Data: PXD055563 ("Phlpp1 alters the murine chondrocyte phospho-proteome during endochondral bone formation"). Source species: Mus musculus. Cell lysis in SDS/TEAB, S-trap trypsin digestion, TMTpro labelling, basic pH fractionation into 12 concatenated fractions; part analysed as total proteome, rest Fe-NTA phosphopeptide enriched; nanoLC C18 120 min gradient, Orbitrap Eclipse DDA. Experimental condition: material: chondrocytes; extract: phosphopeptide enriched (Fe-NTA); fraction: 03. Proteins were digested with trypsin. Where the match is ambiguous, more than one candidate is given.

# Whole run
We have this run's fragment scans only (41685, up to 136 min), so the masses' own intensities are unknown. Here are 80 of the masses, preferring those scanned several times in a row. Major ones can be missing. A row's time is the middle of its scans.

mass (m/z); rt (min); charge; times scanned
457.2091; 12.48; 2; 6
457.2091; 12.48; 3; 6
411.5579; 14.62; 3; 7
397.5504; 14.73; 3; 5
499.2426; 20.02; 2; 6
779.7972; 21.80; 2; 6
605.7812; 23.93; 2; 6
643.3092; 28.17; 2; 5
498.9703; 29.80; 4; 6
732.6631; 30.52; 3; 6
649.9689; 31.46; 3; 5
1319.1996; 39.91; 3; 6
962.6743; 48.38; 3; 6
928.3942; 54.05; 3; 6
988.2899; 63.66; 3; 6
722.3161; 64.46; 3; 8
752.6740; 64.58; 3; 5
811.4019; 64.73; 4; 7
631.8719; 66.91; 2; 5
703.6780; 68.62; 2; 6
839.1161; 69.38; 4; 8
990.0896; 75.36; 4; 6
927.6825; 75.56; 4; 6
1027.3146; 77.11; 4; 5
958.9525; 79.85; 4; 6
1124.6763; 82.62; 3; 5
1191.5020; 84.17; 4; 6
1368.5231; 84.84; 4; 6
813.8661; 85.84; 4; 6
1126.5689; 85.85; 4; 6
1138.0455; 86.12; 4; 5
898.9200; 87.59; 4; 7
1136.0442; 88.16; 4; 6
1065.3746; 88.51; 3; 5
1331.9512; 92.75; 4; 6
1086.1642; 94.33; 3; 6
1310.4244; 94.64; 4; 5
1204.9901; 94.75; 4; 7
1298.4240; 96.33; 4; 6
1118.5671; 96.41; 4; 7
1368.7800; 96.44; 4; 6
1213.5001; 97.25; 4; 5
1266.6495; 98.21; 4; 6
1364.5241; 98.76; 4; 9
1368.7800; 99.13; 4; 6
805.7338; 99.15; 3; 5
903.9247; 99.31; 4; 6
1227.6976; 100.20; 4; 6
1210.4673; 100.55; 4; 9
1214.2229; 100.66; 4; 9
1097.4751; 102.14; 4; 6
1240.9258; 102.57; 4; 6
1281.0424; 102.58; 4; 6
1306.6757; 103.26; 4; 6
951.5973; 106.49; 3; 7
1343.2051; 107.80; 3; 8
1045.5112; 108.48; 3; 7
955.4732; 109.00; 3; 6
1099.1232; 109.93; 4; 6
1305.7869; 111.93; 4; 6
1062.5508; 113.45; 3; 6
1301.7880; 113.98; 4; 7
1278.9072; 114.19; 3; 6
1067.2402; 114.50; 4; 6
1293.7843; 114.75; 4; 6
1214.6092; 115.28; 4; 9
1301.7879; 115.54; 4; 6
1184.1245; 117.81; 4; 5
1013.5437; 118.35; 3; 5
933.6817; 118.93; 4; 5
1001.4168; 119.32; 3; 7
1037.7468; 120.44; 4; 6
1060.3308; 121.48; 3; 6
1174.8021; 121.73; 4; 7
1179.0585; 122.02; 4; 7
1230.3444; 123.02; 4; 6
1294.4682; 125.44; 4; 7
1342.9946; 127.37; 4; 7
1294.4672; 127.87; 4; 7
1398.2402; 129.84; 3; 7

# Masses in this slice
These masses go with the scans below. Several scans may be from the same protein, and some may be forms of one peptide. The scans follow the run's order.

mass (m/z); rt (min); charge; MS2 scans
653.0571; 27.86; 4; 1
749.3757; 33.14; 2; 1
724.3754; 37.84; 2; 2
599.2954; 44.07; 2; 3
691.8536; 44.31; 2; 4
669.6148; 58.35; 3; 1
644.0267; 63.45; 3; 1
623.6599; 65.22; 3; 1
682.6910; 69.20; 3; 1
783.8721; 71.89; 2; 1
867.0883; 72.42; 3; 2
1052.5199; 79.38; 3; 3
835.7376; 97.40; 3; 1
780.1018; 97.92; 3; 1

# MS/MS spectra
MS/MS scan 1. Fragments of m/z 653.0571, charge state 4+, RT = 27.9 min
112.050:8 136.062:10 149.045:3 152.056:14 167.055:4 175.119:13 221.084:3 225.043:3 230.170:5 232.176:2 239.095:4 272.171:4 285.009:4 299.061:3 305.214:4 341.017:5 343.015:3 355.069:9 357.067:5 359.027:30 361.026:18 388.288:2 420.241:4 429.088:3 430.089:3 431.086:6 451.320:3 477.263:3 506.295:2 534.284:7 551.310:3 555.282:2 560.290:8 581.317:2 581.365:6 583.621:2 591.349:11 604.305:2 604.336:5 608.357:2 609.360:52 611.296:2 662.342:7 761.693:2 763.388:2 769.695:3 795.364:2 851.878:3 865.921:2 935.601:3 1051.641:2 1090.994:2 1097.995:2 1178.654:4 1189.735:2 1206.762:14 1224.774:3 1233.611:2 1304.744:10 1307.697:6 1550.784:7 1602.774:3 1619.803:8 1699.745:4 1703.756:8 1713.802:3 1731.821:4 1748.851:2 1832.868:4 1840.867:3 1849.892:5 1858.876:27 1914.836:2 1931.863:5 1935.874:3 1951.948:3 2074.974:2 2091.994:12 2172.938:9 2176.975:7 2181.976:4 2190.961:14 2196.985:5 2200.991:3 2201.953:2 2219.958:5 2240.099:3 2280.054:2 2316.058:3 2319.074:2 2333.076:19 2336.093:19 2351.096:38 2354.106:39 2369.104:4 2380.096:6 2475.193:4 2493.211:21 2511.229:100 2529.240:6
Candidate peptides:
- [+304.2071]-DGGQTES[+79.9663]NEEGK[+304.2071]ENRDR, probability 90%
Protein: Ubiquitin-associated protein 2-like (Ubap2l, Q80X50)
Explained peaks: 175.119 is y1 | 305.214 is tag ion | 420.241 is b1 | 477.263 is b2 | 534.284 is b3 | 560.290 is y4 | 581.317 is y7-NH3++ | 662.342 is b4 | 763.388 is b5 | 1178.654 is y7 | 1307.697 is y8 | 1550.784 is y10 | 1619.803 is y11-H3PO4 | 1748.851 is y12-H3PO4 | 1849.892 is y13-H3PO4 | 1951.948 is b13-H3PO4 | 2091.994 is y16-H3PO4 | 2172.938 is y16-NH3

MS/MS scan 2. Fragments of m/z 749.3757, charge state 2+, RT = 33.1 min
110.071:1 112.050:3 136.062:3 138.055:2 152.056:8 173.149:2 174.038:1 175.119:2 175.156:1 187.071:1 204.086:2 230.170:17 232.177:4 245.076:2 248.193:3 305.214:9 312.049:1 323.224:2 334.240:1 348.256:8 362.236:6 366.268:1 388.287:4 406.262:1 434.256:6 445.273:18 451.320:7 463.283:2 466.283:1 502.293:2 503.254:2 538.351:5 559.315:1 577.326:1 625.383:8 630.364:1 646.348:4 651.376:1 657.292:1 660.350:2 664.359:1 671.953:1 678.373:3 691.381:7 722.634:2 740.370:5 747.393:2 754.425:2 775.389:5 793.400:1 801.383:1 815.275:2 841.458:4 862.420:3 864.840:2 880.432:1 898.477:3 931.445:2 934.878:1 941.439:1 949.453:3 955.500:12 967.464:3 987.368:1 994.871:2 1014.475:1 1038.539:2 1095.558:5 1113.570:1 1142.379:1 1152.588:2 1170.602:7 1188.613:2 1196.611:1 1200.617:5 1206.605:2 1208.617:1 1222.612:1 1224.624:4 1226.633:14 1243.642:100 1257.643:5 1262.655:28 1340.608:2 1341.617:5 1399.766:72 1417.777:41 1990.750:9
Candidate peptides:
- [+304.2071]-GT[+79.9663]GGSESSK[+304.2071], probability 99%
Protein: SUN domain-containing protein 2 (Sun2, Q8BJS4)
Explained peaks: 305.214 is tag ion | 334.240 is a1 | 362.236 is b1 | 445.273 is b2-H3PO4 | 451.320 is y1 | 502.293 is b3-H3PO4 | 538.351 is y2 | 559.315 is b4-H3PO4 | 625.383 is y3 | 646.348 is b5-H3PO4 | 657.292 is b4 | 740.370 is precursor-H2O++ | 754.425 is y4 | 775.389 is b6-H3PO4 | 841.458 is y5 | 862.420 is b7-H3PO4 | 898.477 is y6 | 949.453 is b8-H3PO4 | 955.500 is y7 | 1038.539 is y8-H3PO4

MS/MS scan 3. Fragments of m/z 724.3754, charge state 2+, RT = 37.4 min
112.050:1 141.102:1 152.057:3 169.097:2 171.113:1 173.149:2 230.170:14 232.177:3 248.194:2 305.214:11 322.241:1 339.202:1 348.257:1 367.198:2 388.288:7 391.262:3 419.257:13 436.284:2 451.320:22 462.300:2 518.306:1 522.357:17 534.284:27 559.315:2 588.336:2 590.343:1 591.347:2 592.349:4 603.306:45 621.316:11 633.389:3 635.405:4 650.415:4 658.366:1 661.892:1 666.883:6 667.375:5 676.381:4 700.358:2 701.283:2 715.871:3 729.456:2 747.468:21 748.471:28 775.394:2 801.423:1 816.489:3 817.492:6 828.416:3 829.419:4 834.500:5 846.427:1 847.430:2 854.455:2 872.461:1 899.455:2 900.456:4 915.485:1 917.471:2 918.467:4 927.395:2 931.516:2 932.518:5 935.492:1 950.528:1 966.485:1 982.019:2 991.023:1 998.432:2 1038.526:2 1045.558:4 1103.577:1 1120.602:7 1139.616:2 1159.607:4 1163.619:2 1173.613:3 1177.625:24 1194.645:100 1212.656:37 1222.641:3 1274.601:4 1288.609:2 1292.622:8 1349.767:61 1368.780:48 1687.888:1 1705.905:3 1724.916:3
Candidate peptides:
- [+304.2071]-NDS[+79.9663]PQAK[+304.2071], probability 99%
Protein: Zinc finger CCHC domain-containing protein 9 (Zcchc9, Q8R1J3)
Explained peaks: 305.214 is tag ion | 391.262 is a1 | 419.257 is b1 | 451.320 is y1 | 522.357 is y2 | 534.284 is b2 | 603.306 is b3-H3PO4 | 633.389 is y3-NH3 | 650.415 is y3 | 700.358 is b4-H3PO4 | 701.283 is b3 | 729.456 is y4-H2O | 747.468 is y4 | 816.489 is y5-H3PO4 | 828.416 is b5-H3PO4 | 899.455 is b6-H3PO4 | 931.516 is y6-H3PO4

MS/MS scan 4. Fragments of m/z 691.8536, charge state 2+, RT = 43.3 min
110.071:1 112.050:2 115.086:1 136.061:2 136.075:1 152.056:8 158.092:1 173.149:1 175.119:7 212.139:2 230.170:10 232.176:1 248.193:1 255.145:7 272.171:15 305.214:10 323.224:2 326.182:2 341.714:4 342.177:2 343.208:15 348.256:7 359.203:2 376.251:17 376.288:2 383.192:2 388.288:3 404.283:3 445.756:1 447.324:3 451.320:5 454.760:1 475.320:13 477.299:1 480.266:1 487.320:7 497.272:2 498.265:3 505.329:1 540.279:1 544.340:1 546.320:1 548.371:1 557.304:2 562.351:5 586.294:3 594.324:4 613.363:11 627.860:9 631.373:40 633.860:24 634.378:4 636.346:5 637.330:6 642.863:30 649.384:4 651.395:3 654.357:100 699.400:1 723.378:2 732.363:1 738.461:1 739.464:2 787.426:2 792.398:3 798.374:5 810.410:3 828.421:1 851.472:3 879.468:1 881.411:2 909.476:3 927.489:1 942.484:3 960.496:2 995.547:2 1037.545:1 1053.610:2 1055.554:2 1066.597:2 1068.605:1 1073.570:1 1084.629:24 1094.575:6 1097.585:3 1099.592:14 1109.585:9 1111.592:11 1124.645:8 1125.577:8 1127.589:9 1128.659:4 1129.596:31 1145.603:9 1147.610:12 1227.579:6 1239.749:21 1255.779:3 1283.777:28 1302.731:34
Candidate peptides:
- [+304.2071]-AVSS[+79.9663]PPTSPR, probability 99%
Protein: Signal recognition particle subunit SRP72 (Srp72, F8VQC1)
Explained peaks: 158.092 is y1-NH3 | 175.119 is y1 | 255.145 is y2-NH3 | 272.171 is y2 | 305.214 is tag ion | 342.177 is y3-NH3 | 348.256 is a1 | 359.203 is y3 | 376.251 is b1 | 383.192 is int. PPTS | 447.324 is a2 | 475.320 is b2 | 540.279 is y5-NH3 | 544.340 is b3-H2O | 557.304 is y5 | 562.351 is b3 | 631.373 is b4-H3PO4 | 636.346 is y6-H2O | 637.330 is y6-NH3 | 642.863 is precursor-H3PO4++ | 654.357 is y6 | 723.378 is y7-H3PO4 | 810.410 is y8-H3PO4 | 909.476 is y9-H3PO4

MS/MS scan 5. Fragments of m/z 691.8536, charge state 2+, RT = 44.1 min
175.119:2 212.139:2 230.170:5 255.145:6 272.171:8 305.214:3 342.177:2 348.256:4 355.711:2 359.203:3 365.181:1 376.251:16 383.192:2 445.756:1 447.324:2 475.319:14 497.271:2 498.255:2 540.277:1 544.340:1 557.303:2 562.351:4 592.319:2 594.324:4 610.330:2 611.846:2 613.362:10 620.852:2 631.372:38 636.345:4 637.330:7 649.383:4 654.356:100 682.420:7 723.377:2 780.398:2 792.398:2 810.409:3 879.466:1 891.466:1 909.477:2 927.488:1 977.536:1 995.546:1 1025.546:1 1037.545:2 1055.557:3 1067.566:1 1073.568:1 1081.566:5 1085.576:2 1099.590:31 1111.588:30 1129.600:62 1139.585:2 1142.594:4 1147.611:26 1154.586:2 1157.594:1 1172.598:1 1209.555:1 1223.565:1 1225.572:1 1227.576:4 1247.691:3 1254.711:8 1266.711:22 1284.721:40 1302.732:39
The same precursor as scan 4. Shared peaks include scan 4's b1, b2, b3, y1, y2, y3, y5 and y6.
Candidate peptides:
- [+304.2071]-AVSS[+79.9663]PPTSPR, probability 99%
Protein: Signal recognition particle subunit SRP72 (Srp72, F8VQC1)
Explained peaks: 175.119 is y1 | 255.145 is y2-NH3 | 272.171 is y2 | 305.214 is tag ion | 342.177 is y3-NH3 | 348.256 is a1 | 359.203 is y3 | 376.251 is b1 | 383.192 is int. PPTS | 447.324 is a2 | 475.319 is b2 | 540.277 is y5-NH3 | 544.340 is b3-H2O | 557.303 is y5 | 562.351 is b3 | 631.372 is b4-H3PO4 | 636.345 is y6-H2O | 637.330 is y6-NH3 | 654.356 is y6 | 723.377 is y7-H3PO4 | 810.409 is y8-H3PO4 | 909.477 is y9-H3PO4

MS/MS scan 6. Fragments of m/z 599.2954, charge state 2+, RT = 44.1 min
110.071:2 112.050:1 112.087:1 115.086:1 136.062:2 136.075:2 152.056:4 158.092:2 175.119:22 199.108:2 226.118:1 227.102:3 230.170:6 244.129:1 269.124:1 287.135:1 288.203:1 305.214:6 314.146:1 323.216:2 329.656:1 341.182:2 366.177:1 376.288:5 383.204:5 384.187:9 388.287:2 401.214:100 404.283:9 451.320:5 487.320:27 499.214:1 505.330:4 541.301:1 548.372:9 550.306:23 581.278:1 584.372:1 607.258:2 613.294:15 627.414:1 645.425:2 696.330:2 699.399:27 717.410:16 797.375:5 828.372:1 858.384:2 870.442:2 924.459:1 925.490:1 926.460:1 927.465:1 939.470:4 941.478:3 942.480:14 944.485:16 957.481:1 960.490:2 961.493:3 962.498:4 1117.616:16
Candidate peptides:
- [+304.2071]-VT[+79.9663]PDPER, probability 99%
Protein: Signal recognition particle subunit SRP72 (Srp72, F8VQC1)
Explained peaks: 112.087 is Imm-R-NH3 | 158.092 is y1-NH3 | 175.119 is y1 | 199.108 is int. PE-CO | 227.102 is int. PE | 287.135 is y2-NH3 | 305.214 is tag ion | 376.288 is a1 | 383.204 is y3-H2O | 384.187 is y3-NH3 | 401.214 is y3 | 404.283 is b1 | 487.320 is b2-H3PO4 | 499.214 is y4-NH3 | 550.306 is precursor-H3PO4++ | 584.372 is b3-H3PO4 | 613.294 is y5 | 696.330 is y6-H3PO4 | 699.399 is b4-H3PO4 | 797.375 is b4 | 925.490 is b6-H3PO4

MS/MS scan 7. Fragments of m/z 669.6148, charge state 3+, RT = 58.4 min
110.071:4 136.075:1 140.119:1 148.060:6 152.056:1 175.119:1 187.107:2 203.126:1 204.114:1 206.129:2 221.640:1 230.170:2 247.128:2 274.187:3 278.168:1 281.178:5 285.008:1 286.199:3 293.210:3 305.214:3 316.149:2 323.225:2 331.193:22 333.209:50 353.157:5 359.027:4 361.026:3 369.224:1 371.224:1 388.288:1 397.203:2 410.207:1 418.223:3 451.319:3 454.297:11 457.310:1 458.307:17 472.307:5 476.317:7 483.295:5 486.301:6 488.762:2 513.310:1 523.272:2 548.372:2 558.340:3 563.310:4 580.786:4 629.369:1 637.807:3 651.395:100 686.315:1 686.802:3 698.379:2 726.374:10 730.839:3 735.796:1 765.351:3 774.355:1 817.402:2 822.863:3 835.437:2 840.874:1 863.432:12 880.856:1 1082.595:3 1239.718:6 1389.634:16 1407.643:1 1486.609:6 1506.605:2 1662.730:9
Candidate peptides:
- [+304.2071]-GSNYHLS[+79.9663]DNDASDVE, probability 99%
Protein: Proton myo-inositol cotransporter (Slc2a13, Q3UHK1)
Explained peaks: 110.071 is Imm-H | 136.075 is Imm-Y | 148.060 is y1 | 247.128 is y2 | 305.214 is tag ion | 488.762 is b6++ | 523.272 is b7-H3PO4++ | 563.310 is b3 | 580.786 is b8-H3PO4++ | 637.807 is b9-H3PO4++ | 686.802 is b9++ | 698.379 is a4 | 726.374 is b4 | 730.839 is b11-H3PO4++ | 735.796 is b10-NH3++ | 774.355 is b12-H3PO4++ | 835.437 is a5 | 863.432 is b5 | 880.856 is b13++ | 1389.634 is b10-H3PO4 | 1662.730 is b13-H3PO4

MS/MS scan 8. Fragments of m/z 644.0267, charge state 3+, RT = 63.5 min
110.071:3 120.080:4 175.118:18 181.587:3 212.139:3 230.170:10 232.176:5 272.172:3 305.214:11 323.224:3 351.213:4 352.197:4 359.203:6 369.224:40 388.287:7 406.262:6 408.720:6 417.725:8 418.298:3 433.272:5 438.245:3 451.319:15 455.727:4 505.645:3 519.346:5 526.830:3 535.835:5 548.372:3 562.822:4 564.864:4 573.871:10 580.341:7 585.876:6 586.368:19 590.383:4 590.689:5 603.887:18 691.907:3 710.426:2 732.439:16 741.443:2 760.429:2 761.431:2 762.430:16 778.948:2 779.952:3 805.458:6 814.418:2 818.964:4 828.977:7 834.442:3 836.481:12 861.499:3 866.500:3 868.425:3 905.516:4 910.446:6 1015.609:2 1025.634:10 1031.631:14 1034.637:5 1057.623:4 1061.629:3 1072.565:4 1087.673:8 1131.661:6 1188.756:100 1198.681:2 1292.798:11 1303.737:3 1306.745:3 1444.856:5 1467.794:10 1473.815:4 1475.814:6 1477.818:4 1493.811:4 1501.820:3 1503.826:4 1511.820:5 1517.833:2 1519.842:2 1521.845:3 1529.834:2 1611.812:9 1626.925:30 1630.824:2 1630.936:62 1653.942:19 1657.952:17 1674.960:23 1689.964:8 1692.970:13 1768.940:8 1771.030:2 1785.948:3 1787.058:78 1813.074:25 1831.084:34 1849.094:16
Candidate peptides:
- [+304.2071]-TLAGDVK[+304.2071]TS[+79.9663]PPR, probability 90%
Protein: AKT-interacting protein (Aktip, Q64362)
Explained peaks: 175.118 is y1 | 272.172 is y2 | 305.214 is tag ion | 351.213 is y3-H2O | 352.197 is y3-NH3 | 369.224 is y3 | 406.262 is b1 | 438.245 is y4-H3PO4 | 519.346 is b2 | 535.835 is y7-H3PO4++ | 590.383 is b3 | 732.439 is b9-H3PO4++ | 762.430 is b5 | 861.499 is b6

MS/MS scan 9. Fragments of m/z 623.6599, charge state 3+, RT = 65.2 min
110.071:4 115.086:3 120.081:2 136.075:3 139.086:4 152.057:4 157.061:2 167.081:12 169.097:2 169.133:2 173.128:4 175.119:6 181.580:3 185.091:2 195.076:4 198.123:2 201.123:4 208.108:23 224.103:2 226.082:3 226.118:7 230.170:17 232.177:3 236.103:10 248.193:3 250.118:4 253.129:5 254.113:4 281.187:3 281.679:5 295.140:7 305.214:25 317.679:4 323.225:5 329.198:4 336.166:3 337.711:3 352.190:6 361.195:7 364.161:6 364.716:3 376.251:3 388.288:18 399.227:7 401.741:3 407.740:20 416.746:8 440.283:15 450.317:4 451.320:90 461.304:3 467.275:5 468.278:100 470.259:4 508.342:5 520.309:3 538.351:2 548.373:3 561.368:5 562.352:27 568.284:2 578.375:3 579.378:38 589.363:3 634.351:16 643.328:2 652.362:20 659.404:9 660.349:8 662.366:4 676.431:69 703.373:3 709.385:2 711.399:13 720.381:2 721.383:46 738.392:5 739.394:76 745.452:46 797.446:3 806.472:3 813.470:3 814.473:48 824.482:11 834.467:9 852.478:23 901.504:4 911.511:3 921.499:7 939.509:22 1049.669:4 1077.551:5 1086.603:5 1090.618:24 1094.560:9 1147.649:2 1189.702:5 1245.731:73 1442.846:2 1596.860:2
Candidate peptides:
- [+304.2071]-YPSSISSS[+79.9663]PQK[+304.2071], probability 95%
Protein: Ubiquitin-associated protein 2-like (Ubap2l, Q80X50)
Explained peaks: 136.075 is Imm-Y | 167.081 is int. PS-H2O | 173.128 is int. SI-CO | 185.091 is int. PS | 198.123 is int. PQ-CO | 201.123 is int. SI | 226.118 is int. PQ | 281.679 is y2-NH3++ | 305.214 is tag ion | 416.746 is y5-H3PO4++ | 440.283 is a1 | 451.320 is y1 | 468.278 is b1 | 561.368 is y2-H2O | 562.352 is y2-NH3 | 579.378 is y2 | 634.351 is b3-H2O | 652.362 is b3 | 659.404 is y3-NH3 | 676.431 is y3 | 711.399 is a4 | 721.383 is b4-H2O | 739.394 is b4 | 745.452 is y4-H3PO4 | 824.482 is a5 | 834.467 is b5-H2O | 852.478 is b5 | 911.511 is a6 | 921.499 is b6-H2O | 939.509 is b6

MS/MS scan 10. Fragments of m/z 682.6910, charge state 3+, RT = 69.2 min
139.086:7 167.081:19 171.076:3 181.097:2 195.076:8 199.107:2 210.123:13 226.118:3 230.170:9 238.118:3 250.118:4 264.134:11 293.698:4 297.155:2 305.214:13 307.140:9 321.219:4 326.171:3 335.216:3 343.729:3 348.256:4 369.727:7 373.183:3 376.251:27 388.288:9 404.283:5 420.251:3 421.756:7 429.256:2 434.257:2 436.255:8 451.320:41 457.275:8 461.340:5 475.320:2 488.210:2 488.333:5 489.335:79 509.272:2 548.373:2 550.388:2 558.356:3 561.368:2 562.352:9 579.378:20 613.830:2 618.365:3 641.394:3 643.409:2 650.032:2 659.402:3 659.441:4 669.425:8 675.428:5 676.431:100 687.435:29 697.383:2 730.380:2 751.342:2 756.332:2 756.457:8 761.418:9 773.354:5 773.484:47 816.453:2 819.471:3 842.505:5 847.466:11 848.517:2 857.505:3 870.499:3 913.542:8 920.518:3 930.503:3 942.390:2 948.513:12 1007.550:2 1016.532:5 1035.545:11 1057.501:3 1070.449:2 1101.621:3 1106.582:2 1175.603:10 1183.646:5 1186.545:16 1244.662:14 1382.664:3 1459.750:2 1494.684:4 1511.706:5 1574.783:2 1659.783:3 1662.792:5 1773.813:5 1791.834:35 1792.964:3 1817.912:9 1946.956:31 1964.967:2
Candidate peptides:
- [+304.2071]-ALPTC[+57.0215]TSAS[+79.9663]PPQK[+304.2071], probability 99%
Protein: Cellular tumor antigen p53 (Tp53, P02340)
Explained peaks: 181.097 is int. PT-H2O | 199.107 is int. PT | 226.118 is int. PQ | 305.214 is tag ion | 348.256 is a1 | 376.251 is b1 | 421.756 is y5-H3PO4++ | 451.320 is y1 | 457.275 is y6-H3PO4++ | 461.340 is a2 | 489.335 is b2 | 561.368 is y2-H2O | 562.352 is y2-NH3 | 579.378 is y2 | 650.032 is precursor-H3PO4+++ | 659.402 is y3-NH3 | 659.441 is a4 | 669.425 is b4-H2O | 676.431 is y3 | 687.435 is b4 | 730.380 is y11-H3PO4++ | 756.457 is y4-NH3 | 773.484 is y4 | 819.471 is a5 | 842.505 is y5-H3PO4 | 847.466 is b5 | 913.542 is y6-H3PO4 | 920.518 is a6 | 930.503 is b6-H2O | 948.513 is b6 | 1007.550 is a7 | 1035.545 is b7 | 1101.621 is y8-H3PO4 | 1106.582 is b8 | 1175.603 is b9-H3PO4 | 1459.750 is y11-H3PO4

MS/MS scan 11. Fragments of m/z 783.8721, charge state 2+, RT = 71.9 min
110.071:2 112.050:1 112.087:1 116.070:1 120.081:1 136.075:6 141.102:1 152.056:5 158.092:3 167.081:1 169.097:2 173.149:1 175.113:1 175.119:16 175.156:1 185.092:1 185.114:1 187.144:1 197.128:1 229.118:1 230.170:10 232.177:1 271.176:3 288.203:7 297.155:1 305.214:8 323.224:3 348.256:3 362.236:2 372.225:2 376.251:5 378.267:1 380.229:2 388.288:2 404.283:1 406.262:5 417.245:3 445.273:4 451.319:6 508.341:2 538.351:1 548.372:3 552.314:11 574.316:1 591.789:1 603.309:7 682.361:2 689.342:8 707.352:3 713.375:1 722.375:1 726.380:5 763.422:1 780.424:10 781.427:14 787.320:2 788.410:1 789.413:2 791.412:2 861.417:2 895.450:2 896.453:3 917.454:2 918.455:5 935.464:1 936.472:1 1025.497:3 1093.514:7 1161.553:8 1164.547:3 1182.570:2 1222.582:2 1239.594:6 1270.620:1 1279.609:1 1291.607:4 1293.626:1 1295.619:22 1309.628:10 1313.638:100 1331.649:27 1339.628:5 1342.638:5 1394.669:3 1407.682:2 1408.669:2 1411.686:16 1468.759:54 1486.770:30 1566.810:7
Candidate peptides:
- [+304.2071]-AS[+79.9663]EDVEYTLR, probability 99%
Protein: Proton myo-inositol cotransporter (Slc2a13, Q3UHK1)
Explained peaks: 112.087 is Imm-R-NH3 | 136.075 is Imm-Y | 158.092 is y1-NH3 | 175.119 is y1 | 271.176 is y2-NH3 | 288.203 is y2 | 305.214 is tag ion | 348.256 is a1 | 372.225 is y3-NH3 | 376.251 is b1 | 445.273 is b2-H3PO4 | 552.314 is y4 | 574.316 is b3-H3PO4 | 689.342 is b4-H3PO4 | 780.424 is y6 | 787.320 is b4 | 788.410 is b5-H3PO4 | 895.450 is y7 | 917.454 is b6-H3PO4 | 1093.514 is y9-H3PO4

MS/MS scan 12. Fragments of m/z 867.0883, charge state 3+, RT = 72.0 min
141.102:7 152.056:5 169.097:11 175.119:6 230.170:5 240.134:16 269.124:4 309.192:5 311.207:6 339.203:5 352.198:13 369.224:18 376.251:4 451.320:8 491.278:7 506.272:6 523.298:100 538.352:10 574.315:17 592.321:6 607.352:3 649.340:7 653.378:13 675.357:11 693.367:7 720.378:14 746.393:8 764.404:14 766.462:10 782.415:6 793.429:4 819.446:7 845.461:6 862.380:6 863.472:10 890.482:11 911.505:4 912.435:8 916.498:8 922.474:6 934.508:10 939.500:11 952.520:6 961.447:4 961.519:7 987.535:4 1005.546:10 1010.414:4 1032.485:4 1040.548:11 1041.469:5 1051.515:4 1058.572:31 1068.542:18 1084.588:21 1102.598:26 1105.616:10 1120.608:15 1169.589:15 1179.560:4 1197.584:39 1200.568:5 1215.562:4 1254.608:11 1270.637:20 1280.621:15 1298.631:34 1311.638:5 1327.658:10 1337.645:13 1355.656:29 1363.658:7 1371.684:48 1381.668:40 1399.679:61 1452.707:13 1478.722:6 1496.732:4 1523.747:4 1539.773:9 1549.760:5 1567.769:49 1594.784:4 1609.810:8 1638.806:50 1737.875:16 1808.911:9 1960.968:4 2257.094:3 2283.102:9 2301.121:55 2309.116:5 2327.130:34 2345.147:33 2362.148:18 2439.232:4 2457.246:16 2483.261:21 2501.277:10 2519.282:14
Candidate peptides:
- [+304.2071]-RYWEEETTPAAVATS[+79.9663]PGPPR, probability 98%
Protein: WD repeat-containing protein 46 (Wdr46, Q9Z0H1)
Explained peaks: 141.102 is int. PA-CO | 169.097 is int. PA | 175.119 is y1 | 240.134 is int. PAA | 339.203 is int. PAAV | 352.198 is y3-NH3 | 369.224 is y3 | 506.272 is y5-NH3 | 523.298 is y5 | 592.321 is y6-H3PO4 | 607.352 is b2-NH3 | 693.367 is y7-H3PO4 | 764.404 is y8-H3PO4 | 793.429 is b3-NH3 | 862.380 is y8 | 863.472 is y9-H3PO4 | 911.505 is a4 | 922.474 is b4-NH3 | 934.508 is y10-H3PO4 | 939.500 is b4 | 961.447 is y9 | 1005.546 is y11-H3PO4 | 1032.485 is y10 | 1040.548 is a5 | 1051.515 is b5-NH3 | 1068.542 is b5 | 1102.598 is y12-H3PO4 | 1169.589 is a6 | 1197.584 is b6 | 1200.568 is y12 | 1270.637 is a7 | 1280.621 is b7-H2O | 1298.631 is b7 | 1371.684 is a8 | 1381.668 is b8-H2O | 1399.679 is b8 | 1478.722 is b9-H2O | 1496.732 is b9 | 1539.773 is a10 | 1549.760 is b10-H2O | 1567.769 is b10 | 1638.806 is b11 | 1737.875 is b12 | 1808.911 is b13

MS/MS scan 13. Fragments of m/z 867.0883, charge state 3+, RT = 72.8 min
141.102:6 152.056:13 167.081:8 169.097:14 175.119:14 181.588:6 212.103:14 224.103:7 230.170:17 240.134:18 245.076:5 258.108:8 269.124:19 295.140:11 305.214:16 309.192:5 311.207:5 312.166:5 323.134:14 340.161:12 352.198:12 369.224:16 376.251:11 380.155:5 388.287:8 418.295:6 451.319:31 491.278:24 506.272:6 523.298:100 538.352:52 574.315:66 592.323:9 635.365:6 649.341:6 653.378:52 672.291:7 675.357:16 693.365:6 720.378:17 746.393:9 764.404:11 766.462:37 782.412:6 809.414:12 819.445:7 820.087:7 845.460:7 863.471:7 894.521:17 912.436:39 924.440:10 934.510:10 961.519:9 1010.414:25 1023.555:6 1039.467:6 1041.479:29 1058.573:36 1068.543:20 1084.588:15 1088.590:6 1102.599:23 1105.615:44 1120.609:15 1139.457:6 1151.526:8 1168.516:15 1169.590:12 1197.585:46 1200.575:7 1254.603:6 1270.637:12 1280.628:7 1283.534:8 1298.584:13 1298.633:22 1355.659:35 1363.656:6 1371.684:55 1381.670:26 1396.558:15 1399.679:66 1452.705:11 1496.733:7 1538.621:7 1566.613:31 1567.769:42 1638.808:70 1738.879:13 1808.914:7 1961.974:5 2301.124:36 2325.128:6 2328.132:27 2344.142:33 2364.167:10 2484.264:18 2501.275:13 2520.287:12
The same precursor as scan 12. Shared peaks include scan 12's b9, b10, b11, b13, y1, y3, y5 and y12.
Candidate peptides:
- [+304.2071]-RYWEEETTPAAVATS[+79.9663]PGPPR, probability 95%
Protein: WD repeat-containing protein 46 (Wdr46, Q9Z0H1)
Explained peaks: 175.119 is y1 | 240.134 is int. PAA | 305.214 is tag ion | 352.198 is y3-NH3 | 369.224 is y3 | 506.272 is y5-NH3 | 523.298 is y5 | 592.323 is y6-H3PO4 | 672.291 is y6-H2O | 693.365 is y7-H3PO4 | 764.404 is y8-H3PO4 | 863.471 is y9-H3PO4 | 934.510 is y10-H3PO4 | 1068.543 is b5 | 1102.599 is y12-H3PO4 | 1169.590 is a6 | 1197.585 is b6 | 1200.575 is y12 | 1270.637 is a7 | 1280.628 is b7-H2O | 1298.633 is b7 | 1371.684 is a8 | 1381.670 is b8-H2O | 1399.679 is b8 | 1496.733 is b9 | 1567.769 is b10 | 1638.808 is b11 | 1808.914 is b13

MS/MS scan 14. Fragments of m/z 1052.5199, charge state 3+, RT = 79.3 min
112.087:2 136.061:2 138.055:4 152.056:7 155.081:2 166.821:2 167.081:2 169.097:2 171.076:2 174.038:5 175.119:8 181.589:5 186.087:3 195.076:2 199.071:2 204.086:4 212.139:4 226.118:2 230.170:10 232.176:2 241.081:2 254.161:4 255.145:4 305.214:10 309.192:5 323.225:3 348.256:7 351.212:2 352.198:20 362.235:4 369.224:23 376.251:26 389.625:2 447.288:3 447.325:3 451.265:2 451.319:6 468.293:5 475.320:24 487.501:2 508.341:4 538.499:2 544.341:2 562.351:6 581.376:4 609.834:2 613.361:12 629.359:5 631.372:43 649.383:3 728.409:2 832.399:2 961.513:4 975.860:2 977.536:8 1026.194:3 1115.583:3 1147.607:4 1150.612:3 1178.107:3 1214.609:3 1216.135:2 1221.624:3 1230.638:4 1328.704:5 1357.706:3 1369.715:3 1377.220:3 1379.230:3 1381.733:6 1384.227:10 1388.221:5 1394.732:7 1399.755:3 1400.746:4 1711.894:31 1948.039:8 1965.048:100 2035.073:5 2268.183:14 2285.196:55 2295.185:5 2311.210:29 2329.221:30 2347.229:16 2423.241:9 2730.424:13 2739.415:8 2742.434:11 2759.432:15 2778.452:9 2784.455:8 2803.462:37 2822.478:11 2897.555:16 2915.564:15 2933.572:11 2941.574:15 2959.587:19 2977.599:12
Relative to scan 4, this peptide measures about 1772.85 Da heavier. Shared peaks include that scan's b1, b2, b3 and y1.
Candidate peptides:
- [+304.2071]-AVSS[+79.9663]PPTS[+79.9663]PRPGSAATISSSASNIVPPR, probability 80%
- [+304.2071]-AVSSPPT[+79.9663]S[+79.9663]PRPGSAATISSSASNIVPPR, probability 5%
Same sequence; the site is what is uncertain.
Protein: Signal recognition particle subunit SRP72 (Srp72, F8VQC1)
Explained peaks for the first candidate: 112.087 is Imm-R-NH3 | 175.119 is y1 | 254.161 is y2-H2O | 255.145 is y2-NH3 | 305.214 is tag ion | 348.256 is a1 | 351.212 is y3-H2O | 352.198 is y3-NH3 | 369.224 is y3 | 376.251 is b1 | 447.325 is a2 | 451.265 is y4-NH3 | 468.293 is y4 | 475.320 is b2 | 544.341 is b3-H2O | 562.351 is b3 | 581.376 is y5 | 631.372 is b4-H3PO4 | 1328.704 is y13 | 1381.733 is y14-H2O | 1399.755 is y14 | 1711.894 is y18 | 1965.048 is y20 | 2329.221 is y24-H3PO4

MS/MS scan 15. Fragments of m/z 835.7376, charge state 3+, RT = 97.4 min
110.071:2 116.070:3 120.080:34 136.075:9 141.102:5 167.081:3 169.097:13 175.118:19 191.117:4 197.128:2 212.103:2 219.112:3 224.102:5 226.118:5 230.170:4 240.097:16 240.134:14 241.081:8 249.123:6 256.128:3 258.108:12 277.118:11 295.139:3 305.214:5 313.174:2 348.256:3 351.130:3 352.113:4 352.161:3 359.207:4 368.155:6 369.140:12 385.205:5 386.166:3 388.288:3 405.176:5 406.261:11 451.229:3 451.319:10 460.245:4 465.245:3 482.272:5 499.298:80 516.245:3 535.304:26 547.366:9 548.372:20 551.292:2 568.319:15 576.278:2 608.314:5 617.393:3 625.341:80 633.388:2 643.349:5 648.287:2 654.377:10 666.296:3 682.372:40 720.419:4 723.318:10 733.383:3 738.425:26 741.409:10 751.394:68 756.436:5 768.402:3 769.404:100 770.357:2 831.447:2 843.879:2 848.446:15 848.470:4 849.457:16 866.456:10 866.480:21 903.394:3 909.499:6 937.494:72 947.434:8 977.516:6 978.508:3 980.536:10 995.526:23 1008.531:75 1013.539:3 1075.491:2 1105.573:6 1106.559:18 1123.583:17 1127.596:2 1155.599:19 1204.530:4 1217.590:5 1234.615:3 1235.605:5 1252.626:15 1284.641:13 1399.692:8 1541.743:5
Candidate peptides:
- [+304.2071]-TEFSPAAFEQEQLGS[+79.9663]PQVR, probability 99%
Protein: Mastermind-like protein 1 (Maml1, Q6T264)
Explained peaks: 120.080 is Imm-F | 141.102 is int. PA-CO | 169.097 is int. PA | 175.118 is y1 | 191.117 is int. AF-CO | 219.112 is int. AF | 226.118 is int. PQ | 240.097 is int. EQ-H2O | 240.134 is int. PAA | 249.123 is int. EF-CO | 256.128 is int. SPA | 258.108 is int. EQ | 277.118 is int. EF | 305.214 is tag ion | 313.174 is y6-H3PO4++ | 368.155 is int. QEQ-H2O | 386.166 is int. QEQ | 405.176 is int. FEQ | 406.261 is b1 | 482.272 is y4-NH3 | 499.298 is y4 | 516.245 is int. PAAFE | 535.304 is b2 | 568.319 is y5-H3PO4 | 625.341 is y6-H3PO4 | 648.287 is y5-H2O | 654.377 is a3 | 666.296 is y5 | 682.372 is b3 | 723.318 is y6 | 738.425 is y7-H3PO4 | 741.409 is a4 | 751.394 is b4-H2O | 769.404 is b4 | 848.446 is b5-H2O | 849.457 is b5-H2O iso1 | 866.456 is b5 | 866.480 is y8-H3PO4 | 909.499 is a6 | 937.494 is b6 | 947.434 is y8-NH3 | 980.536 is a7 | 995.526 is y9-H3PO4 | 1008.531 is b7 | 1075.491 is y9-H2O | 1123.583 is y10-H3PO4 | 1155.599 is b8 | 1204.530 is y10-NH3 | 1252.626 is y11-H3PO4 | 1284.641 is b9 | 1399.692 is y12-H3PO4 | 1541.743 is b11

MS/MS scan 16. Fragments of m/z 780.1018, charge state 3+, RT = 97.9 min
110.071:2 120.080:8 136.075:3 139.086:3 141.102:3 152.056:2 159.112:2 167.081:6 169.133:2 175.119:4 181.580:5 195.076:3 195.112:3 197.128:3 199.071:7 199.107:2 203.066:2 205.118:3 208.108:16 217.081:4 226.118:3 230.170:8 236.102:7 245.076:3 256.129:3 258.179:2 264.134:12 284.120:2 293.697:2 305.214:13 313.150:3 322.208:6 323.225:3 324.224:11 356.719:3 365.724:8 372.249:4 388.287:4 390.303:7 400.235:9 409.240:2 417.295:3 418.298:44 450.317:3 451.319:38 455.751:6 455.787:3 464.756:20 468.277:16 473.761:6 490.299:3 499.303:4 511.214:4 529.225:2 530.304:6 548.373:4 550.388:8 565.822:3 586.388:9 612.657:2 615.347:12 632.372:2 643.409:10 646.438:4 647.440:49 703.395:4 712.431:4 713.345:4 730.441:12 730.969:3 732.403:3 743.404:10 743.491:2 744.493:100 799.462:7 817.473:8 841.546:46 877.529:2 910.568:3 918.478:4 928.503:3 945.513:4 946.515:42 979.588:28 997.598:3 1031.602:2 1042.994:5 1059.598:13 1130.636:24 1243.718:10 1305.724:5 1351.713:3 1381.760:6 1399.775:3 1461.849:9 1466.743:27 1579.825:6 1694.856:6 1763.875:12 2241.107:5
Candidate peptides:
- [+304.2071]-LPAGSSELALSS[+79.9663]PPPVK[+304.2071], probability 98%
Protein: Regulator of G-protein signaling 12 (Rgs12, Q8CGE9)
Explained peaks: 169.133 is int. PV-CO | 195.112 is int. PP | 197.128 is int. PV | 199.071 is int. SE-H2O | 217.081 is int. SE | 226.118 is int. PAG | 305.214 is tag ion | 313.150 is int. PAGS | 324.224 is y3++ | 390.303 is a1 | 418.298 is b1 | 451.319 is y1 | 455.787 is y6-H3PO4++ | 499.303 is y7-H3PO4++ | 529.225 is int. PAGSSE | 550.388 is y2 | 586.388 is b3 | 643.409 is b4 | 647.440 is y3 | 712.431 is b5-H2O | 730.441 is b5 | 744.493 is y4 | 799.462 is b6-H2O | 817.473 is b6 | 841.546 is y5 | 910.568 is y6-H3PO4 | 928.503 is b7-H2O | 946.515 is b7 | 997.598 is y7-H3PO4 | 1031.602 is a8 | 1059.598 is b8 | 1130.636 is b9 | 1243.718 is b10 | 1399.775 is b12-H3PO4

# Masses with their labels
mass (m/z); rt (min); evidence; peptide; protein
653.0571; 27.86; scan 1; [+304.2071]-DGGQTES[+79.9663]NEEGK[+304.2071]ENRDR; Ubap2l
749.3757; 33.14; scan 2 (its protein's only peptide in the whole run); [+304.2071]-GT[+79.9663]GGSESSK[+304.2071]; Sun2 (rests on one peptide)
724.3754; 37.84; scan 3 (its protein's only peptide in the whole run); [+304.2071]-NDS[+79.9663]PQAK[+304.2071]; Zcchc9 (rests on one peptide)
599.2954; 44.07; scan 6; [+304.2071]-VT[+79.9663]PDPER; Srp72
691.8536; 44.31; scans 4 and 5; [+304.2071]-AVSS[+79.9663]PPTSPR; Srp72
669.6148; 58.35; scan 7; [+304.2071]-GSNYHLS[+79.9663]DNDASDVE; Slc2a13
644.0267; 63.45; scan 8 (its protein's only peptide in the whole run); [+304.2071]-TLAGDVK[+304.2071]TS[+79.9663]PPR; Aktip (rests on one peptide)
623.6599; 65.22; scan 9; [+304.2071]-YPSSISSS[+79.9663]PQK[+304.2071]; Ubap2l
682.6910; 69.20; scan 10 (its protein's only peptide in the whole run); [+304.2071]-ALPTC[+57.0215]TSAS[+79.9663]PPQK[+304.2071]; Tp53 (rests on one peptide)
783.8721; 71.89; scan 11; [+304.2071]-AS[+79.9663]EDVEYTLR; Slc2a13
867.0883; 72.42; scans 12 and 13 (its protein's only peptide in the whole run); [+304.2071]-RYWEEETTPAAVATS[+79.9663]PGPPR; Wdr46 (rests on one peptide)
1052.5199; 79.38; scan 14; [+304.2071]-AVSS[+79.9663]PPTS[+79.9663]PRPGSAATISSSASNIVPPR (site uncertain); Srp72
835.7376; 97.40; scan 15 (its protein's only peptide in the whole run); [+304.2071]-TEFSPAAFEQEQLGS[+79.9663]PQVR; Maml1 (rests on one peptide)
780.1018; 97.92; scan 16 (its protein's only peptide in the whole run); [+304.2071]-LPAGSSELALSS[+79.9663]PPPVK[+304.2071]; Rgs12 (rests on one peptide)

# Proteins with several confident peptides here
- Scans 1 and 9: 2 peptides of Ubiquitin-associated protein 2-like (Ubap2l, Q80X50). These scans cover residues 110-126 and 622-632 of its 1107 residues.
- Scans 4, 5, 6 and 14: 3 peptides of Signal recognition particle subunit SRP72 (Srp72, F8VQC1). These scans cover residues 570-576 and 618-645 of its 671 residues.
- Scans 7 and 11: 2 peptides of Proton myo-inositol cotransporter (Slc2a13, Q3UHK1). These scans cover residues 5-14 and 623-637 of its 637 residues.